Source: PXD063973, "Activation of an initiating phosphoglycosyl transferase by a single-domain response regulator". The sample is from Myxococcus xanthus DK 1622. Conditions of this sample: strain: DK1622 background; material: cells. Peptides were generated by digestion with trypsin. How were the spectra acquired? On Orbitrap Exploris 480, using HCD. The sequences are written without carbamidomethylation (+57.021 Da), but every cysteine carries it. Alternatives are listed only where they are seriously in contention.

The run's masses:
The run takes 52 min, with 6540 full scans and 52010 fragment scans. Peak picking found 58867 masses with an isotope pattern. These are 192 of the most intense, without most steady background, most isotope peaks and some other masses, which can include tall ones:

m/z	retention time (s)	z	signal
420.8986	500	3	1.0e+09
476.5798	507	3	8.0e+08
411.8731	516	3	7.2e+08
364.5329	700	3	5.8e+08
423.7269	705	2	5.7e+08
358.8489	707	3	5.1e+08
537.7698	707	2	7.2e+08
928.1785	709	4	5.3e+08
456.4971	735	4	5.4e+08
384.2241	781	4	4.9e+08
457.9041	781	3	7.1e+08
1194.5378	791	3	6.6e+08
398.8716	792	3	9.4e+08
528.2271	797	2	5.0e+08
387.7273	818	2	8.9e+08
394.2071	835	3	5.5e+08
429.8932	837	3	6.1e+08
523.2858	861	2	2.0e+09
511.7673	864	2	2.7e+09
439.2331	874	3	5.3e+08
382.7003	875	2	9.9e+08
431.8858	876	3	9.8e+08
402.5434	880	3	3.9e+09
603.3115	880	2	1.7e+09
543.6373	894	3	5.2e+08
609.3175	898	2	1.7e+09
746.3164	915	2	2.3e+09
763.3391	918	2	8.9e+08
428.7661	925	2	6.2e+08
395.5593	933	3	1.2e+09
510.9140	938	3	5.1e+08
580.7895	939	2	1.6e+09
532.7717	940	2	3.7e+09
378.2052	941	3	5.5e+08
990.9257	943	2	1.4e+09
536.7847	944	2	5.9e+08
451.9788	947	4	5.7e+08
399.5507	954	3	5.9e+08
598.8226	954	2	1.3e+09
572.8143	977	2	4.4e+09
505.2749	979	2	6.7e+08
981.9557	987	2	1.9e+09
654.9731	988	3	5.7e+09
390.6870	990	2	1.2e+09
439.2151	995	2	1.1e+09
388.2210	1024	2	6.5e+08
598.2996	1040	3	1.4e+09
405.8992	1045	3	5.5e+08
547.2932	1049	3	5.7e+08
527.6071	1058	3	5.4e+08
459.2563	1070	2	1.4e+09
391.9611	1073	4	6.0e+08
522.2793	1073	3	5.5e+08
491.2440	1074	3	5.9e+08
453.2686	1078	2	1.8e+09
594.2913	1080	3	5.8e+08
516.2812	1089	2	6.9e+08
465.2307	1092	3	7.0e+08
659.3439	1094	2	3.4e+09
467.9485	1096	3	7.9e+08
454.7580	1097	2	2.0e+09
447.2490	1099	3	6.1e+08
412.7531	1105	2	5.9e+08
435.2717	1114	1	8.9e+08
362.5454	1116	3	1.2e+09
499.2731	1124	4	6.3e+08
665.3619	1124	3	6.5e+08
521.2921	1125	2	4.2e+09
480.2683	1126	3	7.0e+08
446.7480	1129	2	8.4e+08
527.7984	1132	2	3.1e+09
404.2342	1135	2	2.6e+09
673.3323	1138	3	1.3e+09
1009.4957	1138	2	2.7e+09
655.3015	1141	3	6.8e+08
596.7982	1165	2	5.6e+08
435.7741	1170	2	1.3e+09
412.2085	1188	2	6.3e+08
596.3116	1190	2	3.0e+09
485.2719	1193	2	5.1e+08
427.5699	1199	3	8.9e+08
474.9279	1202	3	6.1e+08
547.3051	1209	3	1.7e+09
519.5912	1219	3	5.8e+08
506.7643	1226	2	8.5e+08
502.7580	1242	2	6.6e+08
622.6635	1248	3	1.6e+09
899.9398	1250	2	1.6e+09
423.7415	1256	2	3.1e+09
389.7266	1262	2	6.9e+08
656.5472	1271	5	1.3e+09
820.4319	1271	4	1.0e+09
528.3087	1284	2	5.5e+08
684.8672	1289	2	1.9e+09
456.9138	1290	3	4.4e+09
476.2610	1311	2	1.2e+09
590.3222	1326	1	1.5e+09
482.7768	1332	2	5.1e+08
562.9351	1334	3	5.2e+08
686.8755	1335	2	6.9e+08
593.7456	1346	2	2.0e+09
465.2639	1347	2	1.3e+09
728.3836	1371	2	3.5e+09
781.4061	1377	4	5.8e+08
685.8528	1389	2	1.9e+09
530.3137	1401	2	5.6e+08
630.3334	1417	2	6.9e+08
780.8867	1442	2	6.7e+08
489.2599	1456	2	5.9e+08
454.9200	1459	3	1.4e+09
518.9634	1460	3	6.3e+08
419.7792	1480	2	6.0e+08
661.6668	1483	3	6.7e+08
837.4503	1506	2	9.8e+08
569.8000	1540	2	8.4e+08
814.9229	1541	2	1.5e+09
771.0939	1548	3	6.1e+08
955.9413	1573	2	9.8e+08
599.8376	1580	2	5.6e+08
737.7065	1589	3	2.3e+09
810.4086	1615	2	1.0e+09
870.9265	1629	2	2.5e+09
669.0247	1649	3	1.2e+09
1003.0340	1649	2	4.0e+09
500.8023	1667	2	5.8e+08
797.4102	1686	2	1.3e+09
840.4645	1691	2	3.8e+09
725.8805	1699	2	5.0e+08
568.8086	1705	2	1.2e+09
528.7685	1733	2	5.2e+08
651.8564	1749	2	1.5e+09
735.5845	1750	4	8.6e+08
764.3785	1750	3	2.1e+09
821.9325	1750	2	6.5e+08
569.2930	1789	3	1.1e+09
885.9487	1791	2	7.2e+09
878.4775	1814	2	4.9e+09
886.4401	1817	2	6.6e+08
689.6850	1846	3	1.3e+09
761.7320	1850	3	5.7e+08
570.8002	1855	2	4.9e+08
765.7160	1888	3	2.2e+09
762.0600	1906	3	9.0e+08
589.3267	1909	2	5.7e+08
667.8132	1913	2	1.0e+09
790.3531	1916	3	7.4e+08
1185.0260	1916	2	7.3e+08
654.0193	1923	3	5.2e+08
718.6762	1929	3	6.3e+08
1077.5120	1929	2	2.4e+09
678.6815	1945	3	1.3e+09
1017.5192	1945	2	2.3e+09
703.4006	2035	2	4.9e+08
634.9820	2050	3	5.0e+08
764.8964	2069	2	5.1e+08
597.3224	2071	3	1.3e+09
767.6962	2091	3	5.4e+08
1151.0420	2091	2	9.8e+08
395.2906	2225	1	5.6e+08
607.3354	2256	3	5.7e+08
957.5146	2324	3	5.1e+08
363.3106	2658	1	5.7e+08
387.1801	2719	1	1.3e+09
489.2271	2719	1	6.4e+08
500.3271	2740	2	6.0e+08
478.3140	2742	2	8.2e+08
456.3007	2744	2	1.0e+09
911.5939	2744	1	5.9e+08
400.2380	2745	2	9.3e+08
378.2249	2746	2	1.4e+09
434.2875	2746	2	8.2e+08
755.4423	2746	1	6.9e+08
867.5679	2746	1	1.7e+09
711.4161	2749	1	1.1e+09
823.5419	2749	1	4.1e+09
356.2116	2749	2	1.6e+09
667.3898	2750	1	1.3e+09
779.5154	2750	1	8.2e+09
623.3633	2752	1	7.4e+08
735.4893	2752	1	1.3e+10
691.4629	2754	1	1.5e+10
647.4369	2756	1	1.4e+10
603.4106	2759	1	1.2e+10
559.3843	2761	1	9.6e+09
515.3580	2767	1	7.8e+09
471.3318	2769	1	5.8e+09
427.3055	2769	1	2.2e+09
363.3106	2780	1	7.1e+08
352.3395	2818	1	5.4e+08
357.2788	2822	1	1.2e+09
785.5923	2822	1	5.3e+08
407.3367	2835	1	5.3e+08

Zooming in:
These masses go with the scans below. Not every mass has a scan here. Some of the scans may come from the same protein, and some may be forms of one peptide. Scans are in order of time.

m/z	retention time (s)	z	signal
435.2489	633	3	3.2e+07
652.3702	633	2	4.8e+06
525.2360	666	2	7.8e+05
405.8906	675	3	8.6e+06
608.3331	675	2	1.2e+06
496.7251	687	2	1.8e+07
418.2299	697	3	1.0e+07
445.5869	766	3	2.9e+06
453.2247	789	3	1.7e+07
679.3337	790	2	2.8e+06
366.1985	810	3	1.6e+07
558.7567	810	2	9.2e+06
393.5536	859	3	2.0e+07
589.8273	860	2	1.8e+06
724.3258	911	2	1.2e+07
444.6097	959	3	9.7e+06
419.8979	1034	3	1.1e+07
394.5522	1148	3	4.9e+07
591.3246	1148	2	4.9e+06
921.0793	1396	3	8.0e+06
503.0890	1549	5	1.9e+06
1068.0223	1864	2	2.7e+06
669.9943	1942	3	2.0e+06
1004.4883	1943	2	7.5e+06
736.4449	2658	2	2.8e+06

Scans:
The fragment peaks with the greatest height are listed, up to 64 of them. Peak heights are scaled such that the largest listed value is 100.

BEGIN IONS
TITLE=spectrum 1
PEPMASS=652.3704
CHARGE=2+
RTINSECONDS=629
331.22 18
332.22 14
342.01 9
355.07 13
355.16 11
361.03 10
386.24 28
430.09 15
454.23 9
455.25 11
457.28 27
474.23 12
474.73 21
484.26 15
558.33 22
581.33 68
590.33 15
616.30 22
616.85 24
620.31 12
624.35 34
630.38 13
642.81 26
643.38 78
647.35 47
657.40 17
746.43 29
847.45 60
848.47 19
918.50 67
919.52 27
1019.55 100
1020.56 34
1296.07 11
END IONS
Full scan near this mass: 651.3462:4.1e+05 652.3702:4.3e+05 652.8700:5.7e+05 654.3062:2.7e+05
Annotated peaks: 590.33 y6, 647.35 y7, 746.43 y8, 847.45 y9, 918.50 y10, 1019.55 y11, 581.33 y12++, 616.85 y13++, 386.24 b4, 457.28 b5, 558.33 b6, 657.40 b7, 643.38 prec-H2O++
Peptide call: AAK(me)TATVGGSSLAR, probability 0.90
Protein: Pseudouridine synthase (rluB, Q1D5Q2)

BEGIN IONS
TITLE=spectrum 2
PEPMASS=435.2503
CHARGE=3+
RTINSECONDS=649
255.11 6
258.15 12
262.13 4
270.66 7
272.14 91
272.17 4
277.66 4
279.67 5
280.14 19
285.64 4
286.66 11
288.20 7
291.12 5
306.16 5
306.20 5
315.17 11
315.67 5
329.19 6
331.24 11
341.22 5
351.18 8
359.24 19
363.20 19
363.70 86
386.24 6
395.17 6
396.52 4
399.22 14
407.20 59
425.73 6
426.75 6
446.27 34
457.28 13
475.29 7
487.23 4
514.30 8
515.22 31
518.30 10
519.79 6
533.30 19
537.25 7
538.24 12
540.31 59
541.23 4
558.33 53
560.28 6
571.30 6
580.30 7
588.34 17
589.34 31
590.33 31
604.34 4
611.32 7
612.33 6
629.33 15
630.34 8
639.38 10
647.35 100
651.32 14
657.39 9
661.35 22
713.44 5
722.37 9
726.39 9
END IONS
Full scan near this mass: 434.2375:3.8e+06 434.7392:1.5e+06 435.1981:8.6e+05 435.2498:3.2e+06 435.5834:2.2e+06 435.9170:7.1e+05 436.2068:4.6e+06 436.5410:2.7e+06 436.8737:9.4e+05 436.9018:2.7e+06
Same neutral mass as scan 1, at another charge and at about the same time. Recurring here: scan 1's b4, b5, b6, b7, y6 and y7.
Annotated peaks: 359.24 y3, 446.27 y4, 533.30 y5, 590.33 y6, 647.35 y7, 386.24 b4, 457.28 b5, 558.33 b6, 279.67 b6++, 657.39 b7, 258.15 y5-H2O++, 286.66 y6-H2O++, 629.33 y7-H2O, 540.31 b6-H2O, 270.66 b6-H2O++, 639.38 b7-H2O, 315.17 int TVGG
Peptide call: AAK(me)TATVGGSSLAR, probability 0.85
Protein: Pseudouridine synthase (rluB, Q1D5Q2)

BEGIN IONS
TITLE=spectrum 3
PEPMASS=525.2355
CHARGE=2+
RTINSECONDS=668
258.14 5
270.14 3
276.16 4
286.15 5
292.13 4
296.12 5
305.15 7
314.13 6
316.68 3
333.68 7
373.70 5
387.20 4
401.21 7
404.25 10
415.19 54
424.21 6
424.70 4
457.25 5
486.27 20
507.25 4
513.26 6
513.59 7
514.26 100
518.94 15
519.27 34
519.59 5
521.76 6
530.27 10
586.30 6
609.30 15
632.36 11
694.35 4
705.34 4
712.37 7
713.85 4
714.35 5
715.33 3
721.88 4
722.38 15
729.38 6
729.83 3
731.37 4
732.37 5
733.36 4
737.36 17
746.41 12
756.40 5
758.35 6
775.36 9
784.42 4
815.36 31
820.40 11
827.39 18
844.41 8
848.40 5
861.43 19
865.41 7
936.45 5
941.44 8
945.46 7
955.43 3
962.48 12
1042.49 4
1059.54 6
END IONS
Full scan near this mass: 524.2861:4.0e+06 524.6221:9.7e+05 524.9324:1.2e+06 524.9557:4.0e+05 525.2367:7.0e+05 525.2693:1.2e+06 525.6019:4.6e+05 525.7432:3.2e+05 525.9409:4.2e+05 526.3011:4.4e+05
Annotated peaks: 457.25 y5, 586.30 y6, 758.35 y8, 815.36 y9, 292.13 b3
Peptide call: SFGGDEGGPAR, probability 0.90
Protein: Pseudouridine synthase (rluB, Q1D5Q2)
Probably co-isolated: REEVPTDNLDKEK/3 at m/z 524.93, with 276.16 y2, 404.25 y3, 415.19 b3, 514.26 b4, 632.36 y5, 746.41 y6, 827.39 b7, 861.43 y7, 962.48 y8

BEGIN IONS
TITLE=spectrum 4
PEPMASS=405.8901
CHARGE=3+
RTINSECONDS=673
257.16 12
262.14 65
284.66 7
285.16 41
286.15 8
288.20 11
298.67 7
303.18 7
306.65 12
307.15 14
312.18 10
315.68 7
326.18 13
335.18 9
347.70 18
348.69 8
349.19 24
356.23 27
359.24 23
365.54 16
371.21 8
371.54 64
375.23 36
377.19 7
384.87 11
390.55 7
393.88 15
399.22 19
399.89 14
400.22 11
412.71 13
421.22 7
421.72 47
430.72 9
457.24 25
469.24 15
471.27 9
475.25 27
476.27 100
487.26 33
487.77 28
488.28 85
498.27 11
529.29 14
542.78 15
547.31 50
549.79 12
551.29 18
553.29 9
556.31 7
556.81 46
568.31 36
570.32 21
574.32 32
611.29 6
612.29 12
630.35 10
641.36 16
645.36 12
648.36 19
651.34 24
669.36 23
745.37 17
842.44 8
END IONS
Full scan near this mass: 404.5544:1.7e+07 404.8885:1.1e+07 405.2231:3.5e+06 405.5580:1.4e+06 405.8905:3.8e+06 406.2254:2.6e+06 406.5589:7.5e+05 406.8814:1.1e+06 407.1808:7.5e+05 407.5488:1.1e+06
Annotated peaks: 262.14 y2, 375.23 y3, 476.27 y4, 547.31 y5, 648.36 y6, 430.72 y8++, 356.23 b4, 568.31 b6, 284.66 b6++, 669.36 b7, 335.18 b7++, 421.22 b9++, 529.29 y5-H2O, 630.35 y6-H2O, 315.68 y6-H2O++, 745.37 y7-H2O, 842.44 y8-H2O, 421.72 y8-H2O++, 457.24 y9-H2O++, 549.79 y11-H2O++, 551.29 b6-NH3, 651.34 b7-H2O, 326.18 b7-H2O++, 412.71 b9-NH3++, 399.89 prec-H2O+++, 400.22 prec-NH3+++, 257.16 int KGA
Peptide call: VKGAPDTATLDK, probability 0.99
Protein: Pseudouridine synthase (rluB, Q1D5Q2)

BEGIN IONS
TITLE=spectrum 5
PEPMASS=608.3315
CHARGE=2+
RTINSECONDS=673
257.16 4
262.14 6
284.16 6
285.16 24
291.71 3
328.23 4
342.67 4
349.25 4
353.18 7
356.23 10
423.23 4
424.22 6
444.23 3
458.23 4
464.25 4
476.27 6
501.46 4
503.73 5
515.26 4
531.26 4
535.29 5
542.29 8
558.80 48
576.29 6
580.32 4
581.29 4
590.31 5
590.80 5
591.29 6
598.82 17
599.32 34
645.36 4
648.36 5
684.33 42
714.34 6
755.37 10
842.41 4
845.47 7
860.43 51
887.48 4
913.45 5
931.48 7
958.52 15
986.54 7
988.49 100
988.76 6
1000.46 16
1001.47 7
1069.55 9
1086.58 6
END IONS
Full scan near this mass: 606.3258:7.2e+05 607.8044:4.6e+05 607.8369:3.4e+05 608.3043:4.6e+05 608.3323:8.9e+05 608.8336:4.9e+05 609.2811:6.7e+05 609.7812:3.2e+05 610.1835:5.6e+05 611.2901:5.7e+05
The same neutral mass as scan 4, at another charge and at about the same time. Shared peaks include that scan's b4, y2, y4 and y6.
Annotated peaks: 262.14 y2, 476.27 y4, 648.36 y6, 860.43 y8, 931.48 y9, 988.49 y10, 558.80 y11++, 356.23 b4, 1069.55 b11, 328.23 a4, 599.32 prec-H2O++, 257.16 int KGA
Peptide call: VKGAPDTATLDK, probability 0.99
Protein: Pseudouridine synthase (rluB, Q1D5Q2)

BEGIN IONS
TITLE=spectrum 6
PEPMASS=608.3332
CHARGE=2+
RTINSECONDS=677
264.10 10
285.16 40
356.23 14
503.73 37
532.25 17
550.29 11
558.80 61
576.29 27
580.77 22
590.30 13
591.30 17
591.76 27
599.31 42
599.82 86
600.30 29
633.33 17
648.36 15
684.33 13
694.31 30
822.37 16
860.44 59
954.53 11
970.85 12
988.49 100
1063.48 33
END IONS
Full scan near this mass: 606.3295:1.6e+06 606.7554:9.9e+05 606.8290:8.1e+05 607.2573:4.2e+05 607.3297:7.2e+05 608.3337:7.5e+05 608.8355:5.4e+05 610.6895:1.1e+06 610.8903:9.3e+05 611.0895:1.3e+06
Same precursor as scan 5 and at about the same time. Recurring here: scan 5's b4, y6, y8, y10 and y11++.
Annotated peaks: 648.36 y6, 860.44 y8, 988.49 y10, 558.80 y11++, 356.23 b4, 954.53 b10, 550.29 y11-NH3++, 599.82 prec-NH3++
Peptide call: VKGAPDTATLDK, probability 0.90
Protein: Pseudouridine synthase (rluB, Q1D5Q2)

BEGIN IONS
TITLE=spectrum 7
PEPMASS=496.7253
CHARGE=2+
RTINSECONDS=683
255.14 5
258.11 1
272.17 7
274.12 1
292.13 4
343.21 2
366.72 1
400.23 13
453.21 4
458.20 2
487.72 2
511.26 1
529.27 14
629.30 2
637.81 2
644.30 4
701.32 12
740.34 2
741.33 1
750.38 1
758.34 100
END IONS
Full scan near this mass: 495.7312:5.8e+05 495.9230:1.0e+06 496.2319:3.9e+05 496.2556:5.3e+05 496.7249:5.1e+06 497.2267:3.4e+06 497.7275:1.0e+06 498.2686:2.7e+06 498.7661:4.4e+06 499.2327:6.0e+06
Annotated peaks: 272.17 y2, 343.21 y3, 400.23 y4, 529.27 y5, 644.30 y6, 701.32 y7, 758.34 y8, 453.21 y9++, 292.13 b3, 255.14 y2-NH3, 511.26 y5-H2O, 740.34 y8-H2O, 274.12 b3-H2O, 487.72 prec-H2O++, 258.11 int EGA
Peptide call: SFGGDEGAPR, probability 0.99
Protein: Pseudouridine synthase (rluB, Q1D5Q2)

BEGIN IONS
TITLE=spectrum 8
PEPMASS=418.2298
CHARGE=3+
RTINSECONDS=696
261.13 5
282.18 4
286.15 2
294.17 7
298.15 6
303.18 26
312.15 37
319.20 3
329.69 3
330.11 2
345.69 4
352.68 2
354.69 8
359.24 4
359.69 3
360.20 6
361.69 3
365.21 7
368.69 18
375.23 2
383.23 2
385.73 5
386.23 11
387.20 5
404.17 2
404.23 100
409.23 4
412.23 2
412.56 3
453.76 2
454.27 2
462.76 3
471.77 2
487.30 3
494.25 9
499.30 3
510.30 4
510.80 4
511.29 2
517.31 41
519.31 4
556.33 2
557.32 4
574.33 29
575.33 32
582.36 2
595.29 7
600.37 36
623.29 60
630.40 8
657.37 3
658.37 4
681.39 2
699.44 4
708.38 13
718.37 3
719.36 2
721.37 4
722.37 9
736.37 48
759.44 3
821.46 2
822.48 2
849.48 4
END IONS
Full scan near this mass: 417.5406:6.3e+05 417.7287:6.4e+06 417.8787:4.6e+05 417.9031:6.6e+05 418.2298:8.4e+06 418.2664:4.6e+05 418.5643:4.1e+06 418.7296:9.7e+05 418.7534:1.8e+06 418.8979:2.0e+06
Annotated peaks: 303.18 y3, 404.23 y4, 517.31 y5, 630.40 y6, 759.44 y7, 294.17 b2, 365.21 b3, 494.25 b4, 623.29 b5, 312.15 b5++, 736.37 b6, 368.69 b6++, 286.15 y3-NH3, 387.20 y4-NH3, 499.30 y5-H2O, 718.37 b6-H2O, 359.69 b6-H2O++, 708.38 a6, 412.23 prec-H2O+++, 412.56 prec-NH3+++
Peptide call: RHAEELITAGR, probability 0.99
Protein: Pseudouridine synthase (rluB, Q1D5Q2)
Probably co-isolated: LM(ox)SQALR/2 at m/z 417.73, with 261.13 b2, 359.24 y3, 487.30 y4, 574.33 y5, 721.37 y6

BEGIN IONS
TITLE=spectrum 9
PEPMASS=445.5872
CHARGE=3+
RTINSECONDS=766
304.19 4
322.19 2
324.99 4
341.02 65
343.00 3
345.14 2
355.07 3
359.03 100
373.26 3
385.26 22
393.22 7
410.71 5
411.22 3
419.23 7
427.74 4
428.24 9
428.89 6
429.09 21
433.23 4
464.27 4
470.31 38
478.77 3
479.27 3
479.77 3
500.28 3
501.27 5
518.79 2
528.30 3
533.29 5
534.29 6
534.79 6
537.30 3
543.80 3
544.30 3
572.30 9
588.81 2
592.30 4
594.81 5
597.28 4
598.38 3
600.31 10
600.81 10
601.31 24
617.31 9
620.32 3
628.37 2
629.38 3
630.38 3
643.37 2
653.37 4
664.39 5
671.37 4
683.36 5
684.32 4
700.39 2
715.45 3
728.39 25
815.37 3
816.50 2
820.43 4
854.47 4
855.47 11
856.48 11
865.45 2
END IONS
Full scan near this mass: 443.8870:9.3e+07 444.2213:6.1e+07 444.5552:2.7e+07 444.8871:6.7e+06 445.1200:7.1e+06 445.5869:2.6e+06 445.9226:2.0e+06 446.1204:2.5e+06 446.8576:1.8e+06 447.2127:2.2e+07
Annotated peaks: 373.26 y3, 470.31 y4, 304.19 y5++, 664.39 y6, 533.29 y10++, 572.30 b5, 671.37 b6, 728.39 b7, 865.45 b8, 433.23 b8++, 544.30 a5, 643.37 a6, 700.39 a7
Peptide call: RLCAAVGHPVVR, probability 0.99
Protein: Pseudouridine synthase (rluB, Q1D5Q2)

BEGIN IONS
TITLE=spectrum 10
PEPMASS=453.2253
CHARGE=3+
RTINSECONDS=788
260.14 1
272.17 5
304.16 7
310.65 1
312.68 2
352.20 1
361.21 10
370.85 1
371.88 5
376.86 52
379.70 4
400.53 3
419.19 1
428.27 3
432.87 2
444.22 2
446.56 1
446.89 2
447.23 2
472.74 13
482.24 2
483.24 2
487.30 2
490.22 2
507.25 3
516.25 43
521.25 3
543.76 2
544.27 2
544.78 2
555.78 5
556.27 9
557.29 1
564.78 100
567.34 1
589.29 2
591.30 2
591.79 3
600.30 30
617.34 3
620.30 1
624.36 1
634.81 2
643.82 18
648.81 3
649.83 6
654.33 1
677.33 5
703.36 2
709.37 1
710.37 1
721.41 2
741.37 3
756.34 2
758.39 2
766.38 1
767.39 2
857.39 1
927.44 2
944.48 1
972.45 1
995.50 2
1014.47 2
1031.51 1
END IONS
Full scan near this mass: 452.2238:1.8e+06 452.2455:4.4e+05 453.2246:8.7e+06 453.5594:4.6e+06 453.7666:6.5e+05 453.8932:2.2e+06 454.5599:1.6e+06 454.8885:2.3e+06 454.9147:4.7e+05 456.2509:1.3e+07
Annotated peaks: 272.17 y2, 428.27 y3, 758.39 y6, 379.70 y6++, 944.48 y7, 472.74 y7++, 1031.51 y8, 516.25 y8++, 564.78 y9++, 376.86 y9+++, 600.30 y10++, 400.53 y10+++, 643.82 y11++, 654.33 y5-NH3, 741.37 y6-NH3, 927.44 y7-NH3, 1014.47 y8-NH3, 507.25 y8-H2O++, 555.78 y9-H2O++, 556.27 y9-NH3++, 591.30 y10-H2O++, 634.81 y11-H2O++
Peptide call: ASAPSWSNERPR, probability 0.99
Protein: Pseudouridine synthase (rluB, Q1D5Q2)

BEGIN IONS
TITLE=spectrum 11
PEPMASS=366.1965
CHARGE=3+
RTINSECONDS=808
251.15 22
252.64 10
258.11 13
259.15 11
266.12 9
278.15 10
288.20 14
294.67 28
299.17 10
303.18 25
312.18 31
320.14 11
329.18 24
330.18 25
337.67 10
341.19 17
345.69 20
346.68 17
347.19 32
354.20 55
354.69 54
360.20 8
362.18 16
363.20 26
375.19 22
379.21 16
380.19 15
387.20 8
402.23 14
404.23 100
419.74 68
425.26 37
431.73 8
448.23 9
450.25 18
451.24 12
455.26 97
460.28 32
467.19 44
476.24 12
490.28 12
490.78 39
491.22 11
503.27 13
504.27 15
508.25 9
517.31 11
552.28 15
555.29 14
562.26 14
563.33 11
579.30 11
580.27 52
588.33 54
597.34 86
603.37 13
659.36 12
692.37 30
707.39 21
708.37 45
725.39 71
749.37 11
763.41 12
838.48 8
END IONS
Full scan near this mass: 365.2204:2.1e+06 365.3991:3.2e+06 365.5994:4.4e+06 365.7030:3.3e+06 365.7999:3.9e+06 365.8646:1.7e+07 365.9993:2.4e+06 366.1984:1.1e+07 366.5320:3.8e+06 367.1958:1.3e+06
Against scan 8, the neutral mass is about 156.10 Da lighter. Shared peaks include scan 8's y3, y4 and y5. Moved by the same mass: scan 8's b5 to 467.19 (b4 here), b6 to 580.27 (b5 here).
Annotated peaks: 303.18 y3, 404.23 y4, 517.31 y5, 467.19 b4, 580.27 b5, 387.20 y4-NH3, 320.14 b3-H2O, 562.26 b5-H2O, 552.28 a5, 360.20 prec-H2O+++
Peptide call: HAEELITAGR, probability 0.90
Protein: Pseudouridine synthase (rluB, Q1D5Q2)

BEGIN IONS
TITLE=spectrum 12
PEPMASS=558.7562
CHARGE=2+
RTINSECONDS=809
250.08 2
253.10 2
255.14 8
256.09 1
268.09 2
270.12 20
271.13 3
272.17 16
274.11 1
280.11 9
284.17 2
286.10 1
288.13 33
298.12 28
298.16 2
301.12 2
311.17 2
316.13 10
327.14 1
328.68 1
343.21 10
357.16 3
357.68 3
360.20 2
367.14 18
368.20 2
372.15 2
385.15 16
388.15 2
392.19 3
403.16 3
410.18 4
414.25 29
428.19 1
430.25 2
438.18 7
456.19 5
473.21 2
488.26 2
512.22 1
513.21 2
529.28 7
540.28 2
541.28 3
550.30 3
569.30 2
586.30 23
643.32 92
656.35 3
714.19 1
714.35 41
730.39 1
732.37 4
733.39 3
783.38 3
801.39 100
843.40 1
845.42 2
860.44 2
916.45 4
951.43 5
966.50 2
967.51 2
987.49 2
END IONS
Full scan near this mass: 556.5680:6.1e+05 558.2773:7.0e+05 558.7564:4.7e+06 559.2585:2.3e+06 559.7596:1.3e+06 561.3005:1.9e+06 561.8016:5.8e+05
Annotated peaks: 272.17 y2, 343.21 y3, 414.25 y4, 529.28 y5, 586.30 y6, 643.32 y7, 714.35 y8, 357.68 y8++, 801.39 y9, 316.13 b2, 403.16 b3, 255.14 y2-NH3, 783.38 y9-H2O, 392.19 y9-H2O++, 298.12 b2-H2O, 385.15 b3-H2O, 456.19 b4-H2O, 513.21 b5-H2O, 288.13 a2, 301.12 int AGGD
Peptide call: EWSAGGDAAPR, probability 0.99
Protein: Pseudouridine synthase (rluB, Q1D5Q2)

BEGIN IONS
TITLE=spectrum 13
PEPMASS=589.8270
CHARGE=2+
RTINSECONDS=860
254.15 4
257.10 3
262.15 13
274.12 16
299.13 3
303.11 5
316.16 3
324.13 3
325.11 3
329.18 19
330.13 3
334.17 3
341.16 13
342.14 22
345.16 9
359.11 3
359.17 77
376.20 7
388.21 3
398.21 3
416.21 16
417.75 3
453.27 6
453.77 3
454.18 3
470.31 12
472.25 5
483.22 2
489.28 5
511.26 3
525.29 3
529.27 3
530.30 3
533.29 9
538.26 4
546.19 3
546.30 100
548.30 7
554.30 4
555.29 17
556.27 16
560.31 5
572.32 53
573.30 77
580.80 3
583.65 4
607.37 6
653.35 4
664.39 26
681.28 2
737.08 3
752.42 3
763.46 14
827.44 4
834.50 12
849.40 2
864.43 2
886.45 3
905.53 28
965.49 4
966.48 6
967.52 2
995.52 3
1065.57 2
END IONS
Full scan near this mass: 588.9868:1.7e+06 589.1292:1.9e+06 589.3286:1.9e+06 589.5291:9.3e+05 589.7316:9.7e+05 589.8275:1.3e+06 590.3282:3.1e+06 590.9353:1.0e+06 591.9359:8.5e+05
Compared with scan 9, this peptide measures about 156.10 Da lighter. The peaks in common include that scan's y4, y6 and y10++.
Annotated peaks: 470.31 y4, 607.37 y5, 664.39 y6, 763.46 y7, 834.50 y8, 417.75 y8++, 905.53 y9, 453.27 y9++, 1065.57 y10, 533.29 y10++, 274.12 b2, 345.16 b3, 303.11 int CAA
Peptide call: LCAAVGHPVVR, probability 0.99
Protein: Pseudouridine synthase (rluB, Q1D5Q2)

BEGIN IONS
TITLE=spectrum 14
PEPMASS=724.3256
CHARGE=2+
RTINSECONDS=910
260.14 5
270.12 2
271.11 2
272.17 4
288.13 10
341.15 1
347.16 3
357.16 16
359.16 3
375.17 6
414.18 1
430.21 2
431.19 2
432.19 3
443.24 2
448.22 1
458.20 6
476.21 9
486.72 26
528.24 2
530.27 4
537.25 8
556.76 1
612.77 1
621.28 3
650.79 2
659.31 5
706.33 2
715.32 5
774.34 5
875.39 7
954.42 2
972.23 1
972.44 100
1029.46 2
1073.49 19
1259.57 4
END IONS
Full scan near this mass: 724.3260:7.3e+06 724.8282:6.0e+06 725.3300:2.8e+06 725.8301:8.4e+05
Annotated peaks: 272.17 y2, 443.24 y4, 530.27 y5, 659.31 y6, 774.34 y7, 875.39 y8, 972.44 y9, 486.72 y9++, 1073.49 y10, 537.25 y10++, 1259.57 y11, 375.17 b3, 476.21 b4, 954.42 y9-H2O, 528.24 y10-H2O++, 621.28 y11-H2O++, 357.16 b3-H2O, 458.20 b4-H2O, 448.22 a4, 715.32 prec-H2O++, 260.14 int TW-CO, 270.12 int TW-H2O, 288.13 int TW
Peptide call: STWTPTDESGNPR, probability 0.99
Protein: Pseudouridine synthase (rluB, Q1D5Q2)

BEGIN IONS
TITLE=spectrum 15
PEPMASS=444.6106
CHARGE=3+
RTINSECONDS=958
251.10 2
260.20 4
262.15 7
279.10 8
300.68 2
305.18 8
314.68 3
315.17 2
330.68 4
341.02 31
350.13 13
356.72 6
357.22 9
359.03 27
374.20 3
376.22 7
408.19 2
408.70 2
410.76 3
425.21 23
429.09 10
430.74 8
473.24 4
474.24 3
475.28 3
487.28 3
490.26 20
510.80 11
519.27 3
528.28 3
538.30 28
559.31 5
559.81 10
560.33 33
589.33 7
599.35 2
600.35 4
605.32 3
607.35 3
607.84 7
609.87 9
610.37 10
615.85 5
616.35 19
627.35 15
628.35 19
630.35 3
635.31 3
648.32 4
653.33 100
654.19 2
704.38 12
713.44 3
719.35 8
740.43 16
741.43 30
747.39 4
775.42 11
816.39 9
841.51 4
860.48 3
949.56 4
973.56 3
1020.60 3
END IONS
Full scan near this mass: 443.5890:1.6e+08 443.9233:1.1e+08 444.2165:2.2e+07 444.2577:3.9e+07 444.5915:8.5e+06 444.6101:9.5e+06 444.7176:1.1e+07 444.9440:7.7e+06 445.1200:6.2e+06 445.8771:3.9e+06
Annotated peaks: 260.20 y2, 410.76 y7++, 949.56 y8, 475.28 y8++, 1020.60 y9, 510.80 y9++, 560.33 y10++, 609.87 y11++, 610.37 y11++ iso1
Peptide call: IVVAEGRPHLIK, probability 0.90
Protein: Pseudouridine synthase (rluB, Q1D5Q2)
Probably co-isolated: VLREELVNAASK/3 at m/z 443.59, with 305.18 y3, 376.22 y4, 490.26 y5, 589.33 y6, 627.35 b5, 740.43 b6

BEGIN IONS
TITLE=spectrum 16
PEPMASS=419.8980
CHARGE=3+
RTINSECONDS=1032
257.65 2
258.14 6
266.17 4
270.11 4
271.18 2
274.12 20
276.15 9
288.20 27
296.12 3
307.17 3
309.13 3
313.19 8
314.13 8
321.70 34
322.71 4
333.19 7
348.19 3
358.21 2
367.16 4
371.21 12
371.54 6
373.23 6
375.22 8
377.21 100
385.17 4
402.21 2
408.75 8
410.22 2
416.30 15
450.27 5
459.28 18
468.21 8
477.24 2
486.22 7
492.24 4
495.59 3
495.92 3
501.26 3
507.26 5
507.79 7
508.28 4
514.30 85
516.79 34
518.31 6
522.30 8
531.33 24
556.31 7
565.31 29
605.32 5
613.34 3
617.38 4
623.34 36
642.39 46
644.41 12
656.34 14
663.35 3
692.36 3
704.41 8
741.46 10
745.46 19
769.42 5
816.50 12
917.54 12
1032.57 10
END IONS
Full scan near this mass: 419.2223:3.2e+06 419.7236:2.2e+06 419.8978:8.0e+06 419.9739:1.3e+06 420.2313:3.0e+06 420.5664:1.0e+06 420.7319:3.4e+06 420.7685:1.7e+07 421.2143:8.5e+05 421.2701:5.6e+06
Annotated peaks: 288.20 y2, 416.30 y3, 531.33 y4, 266.17 y4++, 644.41 y5, 322.71 y5++, 745.46 y6, 373.23 y6++, 816.50 y7, 408.75 y7++, 917.54 y8, 459.28 y8++, 1032.57 y9, 516.79 y9++, 565.31 y10++, 377.21 y10+++, 271.18 y2-NH3, 514.30 y4-NH3, 257.65 y4-NH3++, 450.27 y8-H2O++, 507.79 y9-H2O++, 508.28 y9-NH3++, 556.31 y10-H2O++, 296.12 int PDT-H2O, 314.13 int PDT, 385.17 int APDT, 486.22 int PDTAT
Peptide call: GAPDTATLDKLR, probability 0.99
Protein: Pseudouridine synthase (rluB, Q1D5Q2)

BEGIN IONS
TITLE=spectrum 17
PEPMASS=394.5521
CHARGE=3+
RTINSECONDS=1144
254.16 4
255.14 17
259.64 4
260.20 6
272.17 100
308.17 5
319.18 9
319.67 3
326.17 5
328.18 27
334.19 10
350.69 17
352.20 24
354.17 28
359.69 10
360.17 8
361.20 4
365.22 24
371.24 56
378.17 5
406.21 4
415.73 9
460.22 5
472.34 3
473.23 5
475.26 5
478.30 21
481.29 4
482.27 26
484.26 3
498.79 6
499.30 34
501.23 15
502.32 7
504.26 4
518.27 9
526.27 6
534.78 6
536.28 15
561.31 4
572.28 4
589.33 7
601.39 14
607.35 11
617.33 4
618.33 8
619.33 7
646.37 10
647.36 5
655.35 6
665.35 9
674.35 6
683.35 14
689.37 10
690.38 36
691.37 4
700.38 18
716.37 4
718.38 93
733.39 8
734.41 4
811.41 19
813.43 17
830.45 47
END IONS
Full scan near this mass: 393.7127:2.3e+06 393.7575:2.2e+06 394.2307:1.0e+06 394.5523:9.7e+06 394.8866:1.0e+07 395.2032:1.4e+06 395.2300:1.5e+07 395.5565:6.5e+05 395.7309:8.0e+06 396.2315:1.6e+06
Annotated peaks: 272.17 y2, 371.24 y3, 499.30 y4, 646.37 y5, 733.39 y6, 830.45 y7, 415.73 y7++, 484.26 y8++, 534.78 y9++, 352.20 b3, 536.28 b5, 683.35 b6, 811.41 b7, 406.21 b7++, 254.16 y2-H2O, 255.14 y2-NH3, 481.29 y4-H2O, 482.27 y4-NH3, 716.37 y6-NH3, 813.43 y7-NH3, 475.26 y8-H2O++, 526.27 y9-NH3++, 334.19 b3-H2O, 518.27 b5-H2O, 259.64 b5-H2O++, 665.35 b6-H2O, 655.35 a6, 460.22 int PSFQ
Peptide call: LTHPSFQVPR, probability 0.99
Protein: Pseudouridine synthase (rluB, Q1D5Q2)

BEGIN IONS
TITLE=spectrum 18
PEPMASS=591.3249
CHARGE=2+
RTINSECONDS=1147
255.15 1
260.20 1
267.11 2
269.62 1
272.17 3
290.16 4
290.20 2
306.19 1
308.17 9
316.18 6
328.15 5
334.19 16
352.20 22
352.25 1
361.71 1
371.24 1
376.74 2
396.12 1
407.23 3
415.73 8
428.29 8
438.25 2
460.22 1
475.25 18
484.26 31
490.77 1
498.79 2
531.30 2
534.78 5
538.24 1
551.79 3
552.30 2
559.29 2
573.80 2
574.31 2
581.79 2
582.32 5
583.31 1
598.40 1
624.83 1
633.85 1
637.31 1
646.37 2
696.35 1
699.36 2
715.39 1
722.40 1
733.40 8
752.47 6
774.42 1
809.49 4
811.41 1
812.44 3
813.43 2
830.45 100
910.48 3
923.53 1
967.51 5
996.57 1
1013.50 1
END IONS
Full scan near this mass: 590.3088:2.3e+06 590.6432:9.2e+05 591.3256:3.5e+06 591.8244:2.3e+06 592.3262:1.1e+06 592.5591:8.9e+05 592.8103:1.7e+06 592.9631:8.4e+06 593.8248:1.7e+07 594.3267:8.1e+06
Same neutral mass as scan 17, in a different charge state and at about the same time. Recurring here: scan 17's y2, y3, y5, y6, y7, y7++, y8++ and y9++.
Annotated peaks: 272.17 y2, 371.24 y3, 646.37 y5, 733.40 y6, 830.45 y7, 415.73 y7++, 967.51 y8, 484.26 y8++, 534.78 y9++, 352.20 b3, 811.41 b7, 910.48 b8, 255.15 y2-NH3, 715.39 y6-H2O, 812.44 y7-H2O, 813.43 y7-NH3, 475.25 y8-H2O++, 334.19 b3-H2O, 582.32 prec-H2O++, 460.22 int PSFQ, 559.29 int PSFQV
Peptide call: LTHPSFQVPR, probability 0.99
Protein: Pseudouridine synthase (rluB, Q1D5Q2)

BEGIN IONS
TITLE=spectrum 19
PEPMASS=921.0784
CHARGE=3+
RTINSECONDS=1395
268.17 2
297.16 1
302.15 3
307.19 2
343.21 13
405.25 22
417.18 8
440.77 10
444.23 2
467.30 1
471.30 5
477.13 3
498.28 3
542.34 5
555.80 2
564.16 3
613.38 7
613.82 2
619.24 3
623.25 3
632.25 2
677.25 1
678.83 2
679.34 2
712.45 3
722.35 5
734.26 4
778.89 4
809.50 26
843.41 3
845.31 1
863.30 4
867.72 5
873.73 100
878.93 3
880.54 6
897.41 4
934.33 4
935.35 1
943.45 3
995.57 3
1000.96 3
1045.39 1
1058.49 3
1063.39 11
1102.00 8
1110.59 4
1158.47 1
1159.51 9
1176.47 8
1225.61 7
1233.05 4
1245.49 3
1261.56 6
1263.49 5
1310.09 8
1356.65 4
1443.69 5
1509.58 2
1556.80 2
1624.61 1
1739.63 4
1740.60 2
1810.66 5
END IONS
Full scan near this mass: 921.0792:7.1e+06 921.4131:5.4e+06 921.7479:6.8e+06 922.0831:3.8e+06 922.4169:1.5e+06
Annotated peaks: 343.21 y3, 471.30 y4, 542.34 y5, 613.38 y6, 307.19 y6++, 712.45 y7, 809.50 y8, 405.25 y8++, 880.54 y9, 440.77 y9++, 995.57 y10, 498.28 y10++, 1110.59 y11, 555.80 y11++, 1225.61 y12, 1356.65 y13, 678.83 y13++, 1443.69 y14, 722.35 y14++, 778.89 y15++, 843.41 y16++, 878.93 y17++, 943.45 y18++, 1000.96 y19++, 1058.49 y20++, 1102.00 y21++, 1159.51 y22++, 1233.05 y23++, 1261.56 y24++, 1310.09 y25++, 873.73 y25+++, 897.41 y26+++, 297.16 b4, 444.23 b5, 268.17 int APV, 302.15 int PGF, 417.18 int PGFD, 467.30 int PVAAK, 477.13 int MDDD, 619.24 int PGFDSD
Peptide call: AAPGFDSDDEAELSMDDDAPVAAKPAR, probability 0.99
Protein: Pseudouridine synthase (rluB, Q1D5Q2)

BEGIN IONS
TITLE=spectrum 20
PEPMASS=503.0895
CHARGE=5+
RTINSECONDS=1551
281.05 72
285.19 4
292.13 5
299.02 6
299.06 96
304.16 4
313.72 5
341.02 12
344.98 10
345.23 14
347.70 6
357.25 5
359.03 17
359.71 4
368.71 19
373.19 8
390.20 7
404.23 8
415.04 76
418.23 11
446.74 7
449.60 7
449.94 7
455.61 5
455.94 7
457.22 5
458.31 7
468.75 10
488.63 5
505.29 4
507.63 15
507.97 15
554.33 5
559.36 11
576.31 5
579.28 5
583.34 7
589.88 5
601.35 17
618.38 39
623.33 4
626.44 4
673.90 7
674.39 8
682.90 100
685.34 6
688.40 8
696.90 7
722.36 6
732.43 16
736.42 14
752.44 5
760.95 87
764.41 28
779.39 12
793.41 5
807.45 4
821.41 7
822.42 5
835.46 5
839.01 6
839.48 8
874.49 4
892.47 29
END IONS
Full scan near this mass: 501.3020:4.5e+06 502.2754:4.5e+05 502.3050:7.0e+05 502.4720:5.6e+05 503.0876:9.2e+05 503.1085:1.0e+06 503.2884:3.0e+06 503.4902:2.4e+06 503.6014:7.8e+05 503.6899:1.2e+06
Annotated peaks: 357.25 y3, 626.44 y5, 313.72 y5++, 589.88 y10++, 618.38 y11++, 682.90 y12++, 455.61 y12+++, 732.43 y13++, 488.63 y13+++, 760.95 y14++, 507.63 y14+++, 583.34 y17+++, 601.35 b5, 764.41 b6, 835.46 b7, 418.23 b7++, 892.47 b8, 446.74 b8++, 673.90 y12-H2O++, 674.39 y12-NH3++, 752.44 y14-NH3++, 736.42 a6, 807.45 a7, 455.94 y12+++ iso1, 507.97 y14+++ iso1
Peptide call: LFRPSYAGVGVEGLRPGELRPLK, probability 0.99
Protein: Pseudouridine synthase (rluB, Q1D5Q2)
Probably co-isolated: KFDLTSEETLIGR/3 at m/z 503.60, with 458.31 y4, 559.36 y5, 688.40 y6, 821.41 b7

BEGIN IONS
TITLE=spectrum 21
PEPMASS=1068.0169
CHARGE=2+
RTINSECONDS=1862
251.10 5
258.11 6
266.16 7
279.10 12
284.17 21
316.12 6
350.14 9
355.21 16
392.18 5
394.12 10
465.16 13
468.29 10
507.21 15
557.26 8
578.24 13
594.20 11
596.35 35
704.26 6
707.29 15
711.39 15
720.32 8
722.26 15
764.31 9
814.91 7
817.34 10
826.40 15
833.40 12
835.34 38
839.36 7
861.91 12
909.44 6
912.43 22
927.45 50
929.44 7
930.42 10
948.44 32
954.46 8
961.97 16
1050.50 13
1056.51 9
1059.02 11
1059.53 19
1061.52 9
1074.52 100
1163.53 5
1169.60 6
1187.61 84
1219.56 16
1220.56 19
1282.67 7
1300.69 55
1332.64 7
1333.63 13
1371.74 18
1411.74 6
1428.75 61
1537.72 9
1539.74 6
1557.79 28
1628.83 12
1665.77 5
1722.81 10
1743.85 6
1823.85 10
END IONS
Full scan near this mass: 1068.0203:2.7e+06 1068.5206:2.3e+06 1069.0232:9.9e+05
Annotated peaks: 284.17 y2, 355.21 y3, 468.29 y4, 596.35 y6, 711.39 y7, 826.40 y8, 927.45 y9, 1074.52 y10, 1187.61 y11, 1300.69 y12, 1371.74 y13, 1428.75 y14, 1557.79 y15, 1628.83 y16, 814.91 y16++, 1743.85 y17, 392.18 b3, 507.21 b4, 578.24 b5, 707.29 b6, 764.31 b7, 835.34 b8, 948.44 b9, 1061.52 b10, 266.16 y2-H2O, 909.44 y9-H2O, 1056.51 y10-H2O, 1169.60 y11-H2O, 1282.67 y12-H2O, 1411.74 y14-NH3, 817.34 b8-H2O, 930.42 b9-H2O, 1059.02 prec-H2O++, 251.10 int DY-CO, 258.11 int AEG, 279.10 int DY, 316.12 int DAE, 350.14 int YDA, 394.12 int DYD, 465.16 int DYDA, 1059.53 prec-H2O++ iso1
Peptide call: LDYDAEGALLFTDDGALAHK, probability 0.99
Protein: Pseudouridine synthase (rluB, Q1D5Q2)

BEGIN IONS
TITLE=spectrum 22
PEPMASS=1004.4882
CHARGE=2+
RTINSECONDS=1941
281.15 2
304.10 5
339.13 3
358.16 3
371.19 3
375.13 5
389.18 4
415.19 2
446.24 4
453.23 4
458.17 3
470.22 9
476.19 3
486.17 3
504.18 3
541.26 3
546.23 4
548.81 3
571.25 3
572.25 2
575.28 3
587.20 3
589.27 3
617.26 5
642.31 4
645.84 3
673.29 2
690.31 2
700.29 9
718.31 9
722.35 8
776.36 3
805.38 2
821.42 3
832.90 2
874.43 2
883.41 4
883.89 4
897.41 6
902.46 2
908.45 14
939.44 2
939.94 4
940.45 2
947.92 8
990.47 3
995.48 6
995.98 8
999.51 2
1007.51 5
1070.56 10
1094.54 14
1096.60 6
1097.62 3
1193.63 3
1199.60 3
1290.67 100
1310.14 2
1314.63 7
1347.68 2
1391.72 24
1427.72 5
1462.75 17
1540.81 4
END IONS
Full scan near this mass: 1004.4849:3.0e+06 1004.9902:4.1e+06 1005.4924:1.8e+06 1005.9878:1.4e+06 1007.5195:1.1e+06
Annotated peaks: 446.24 y4, 575.28 y5, 722.35 y6, 821.42 y7, 908.45 y8, 1007.51 y9, 1094.54 y10, 1193.63 y11, 1290.67 y12, 645.84 y12++, 1391.72 y13, 1462.75 y14, 883.41 y17++, 358.16 b3, 415.19 b4, 546.23 b5, 617.26 b6, 718.31 b7, 990.47 y9-NH3, 874.43 y17-H2O++, 939.44 y18-NH3++, 700.29 b7-H2O, 690.31 a7, 995.48 prec-H2O++, 995.98 prec-NH3++, 304.10 int DGM, 375.13 int DGMA, 939.94 y18-NH3++ iso1
Peptide call: LEDGMATPVSVSVFEAAER, probability 0.99
Protein: Pseudouridine synthase (rluB, Q1D5Q2)

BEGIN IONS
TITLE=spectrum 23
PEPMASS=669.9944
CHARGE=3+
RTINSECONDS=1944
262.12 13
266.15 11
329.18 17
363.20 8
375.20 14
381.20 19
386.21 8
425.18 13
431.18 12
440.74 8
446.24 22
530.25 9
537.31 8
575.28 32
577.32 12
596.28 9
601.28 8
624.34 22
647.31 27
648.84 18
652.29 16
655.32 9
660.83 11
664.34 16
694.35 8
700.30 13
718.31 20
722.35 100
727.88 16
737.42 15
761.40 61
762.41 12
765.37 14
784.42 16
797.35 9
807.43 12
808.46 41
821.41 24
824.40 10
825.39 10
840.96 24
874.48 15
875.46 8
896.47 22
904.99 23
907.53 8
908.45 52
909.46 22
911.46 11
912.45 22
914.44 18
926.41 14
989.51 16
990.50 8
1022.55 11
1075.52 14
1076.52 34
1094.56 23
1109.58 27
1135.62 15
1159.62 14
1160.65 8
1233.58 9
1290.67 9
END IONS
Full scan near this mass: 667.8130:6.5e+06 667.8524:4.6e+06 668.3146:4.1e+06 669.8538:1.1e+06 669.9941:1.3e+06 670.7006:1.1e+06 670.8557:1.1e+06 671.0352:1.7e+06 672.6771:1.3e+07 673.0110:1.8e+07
The same neutral mass as scan 22, in a different charge state and at about the same time. Shared peaks include scan 22's b7, y4, y5, y6, y7, y8, y10 and y12.
Annotated peaks: 375.20 y3, 446.24 y4, 575.28 y5, 722.35 y6, 821.41 y7, 908.45 y8, 1094.56 y10, 1290.67 y12, 718.31 b7, 914.44 b9, 989.51 y9-H2O, 990.50 y9-NH3, 700.30 b7-H2O, 797.35 b8-H2O
Peptide call: LEDGMATPVSVSVFEAAER, probability 0.90
Protein: Pseudouridine synthase (rluB, Q1D5Q2)

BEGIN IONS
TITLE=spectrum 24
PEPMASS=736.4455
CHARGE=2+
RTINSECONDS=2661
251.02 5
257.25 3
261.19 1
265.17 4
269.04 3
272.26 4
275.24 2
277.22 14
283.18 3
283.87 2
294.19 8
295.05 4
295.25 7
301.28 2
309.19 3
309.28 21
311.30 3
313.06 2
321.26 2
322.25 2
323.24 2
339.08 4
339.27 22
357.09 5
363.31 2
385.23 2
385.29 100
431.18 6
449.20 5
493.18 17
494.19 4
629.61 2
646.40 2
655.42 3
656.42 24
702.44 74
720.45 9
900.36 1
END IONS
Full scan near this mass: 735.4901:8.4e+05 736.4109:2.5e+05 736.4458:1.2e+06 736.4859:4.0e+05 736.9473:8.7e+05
Annotated peaks: no ion series assigned
Peptide call: unassigned

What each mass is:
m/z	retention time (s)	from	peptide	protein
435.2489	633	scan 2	AAK(me)TATVGGSSLAR	rluB
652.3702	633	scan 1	AAK(me)TATVGGSSLAR	rluB
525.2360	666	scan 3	SFGGDEGGPAR	rluB
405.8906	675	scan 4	VKGAPDTATLDK	rluB
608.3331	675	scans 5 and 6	VKGAPDTATLDK	rluB
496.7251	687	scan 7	SFGGDEGAPR	rluB
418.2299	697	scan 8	RHAEELITAGR	rluB
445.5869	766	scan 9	RLCAAVGHPVVR	rluB
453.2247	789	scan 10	ASAPSWSNERPR	rluB
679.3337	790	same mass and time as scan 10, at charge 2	ASAPSWSNERPR	rluB
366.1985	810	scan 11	HAEELITAGR	rluB
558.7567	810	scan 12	EWSAGGDAAPR	rluB
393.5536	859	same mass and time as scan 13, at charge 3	LCAAVGHPVVR	rluB
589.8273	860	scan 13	LCAAVGHPVVR	rluB
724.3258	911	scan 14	STWTPTDESGNPR	rluB
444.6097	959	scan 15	IVVAEGRPHLIK	rluB
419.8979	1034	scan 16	GAPDTATLDKLR	rluB
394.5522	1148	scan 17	LTHPSFQVPR	rluB
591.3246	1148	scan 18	LTHPSFQVPR	rluB
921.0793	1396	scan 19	AAPGFDSDDEAELSMDDDAPVAAKPAR	rluB
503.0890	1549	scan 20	LFRPSYAGVGVEGLRPGELRPLK	rluB
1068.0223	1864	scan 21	LDYDAEGALLFTDDGALAHK	rluB
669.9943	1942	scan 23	LEDGMATPVSVSVFEAAER	rluB
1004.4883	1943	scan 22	LEDGMATPVSVSVFEAAER	rluB
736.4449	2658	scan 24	unassigned	-

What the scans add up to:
- Scans 1, 2, 3, 4, 5, 6, 7, 8, 9, 10, 11, 12, 13, 14, 15, 16, 17, 18, 19, 20, 21, 22 and 23: 18 peptides of Pseudouridine synthase (rluB, Q1D5Q2). These scans cover residues 19-29, 105-134, 140-153, 158-176, 182-228, 260-286, 292-305, 322-331, 522-532, 587-597, 677-689 and 719-730 of its 745 residues.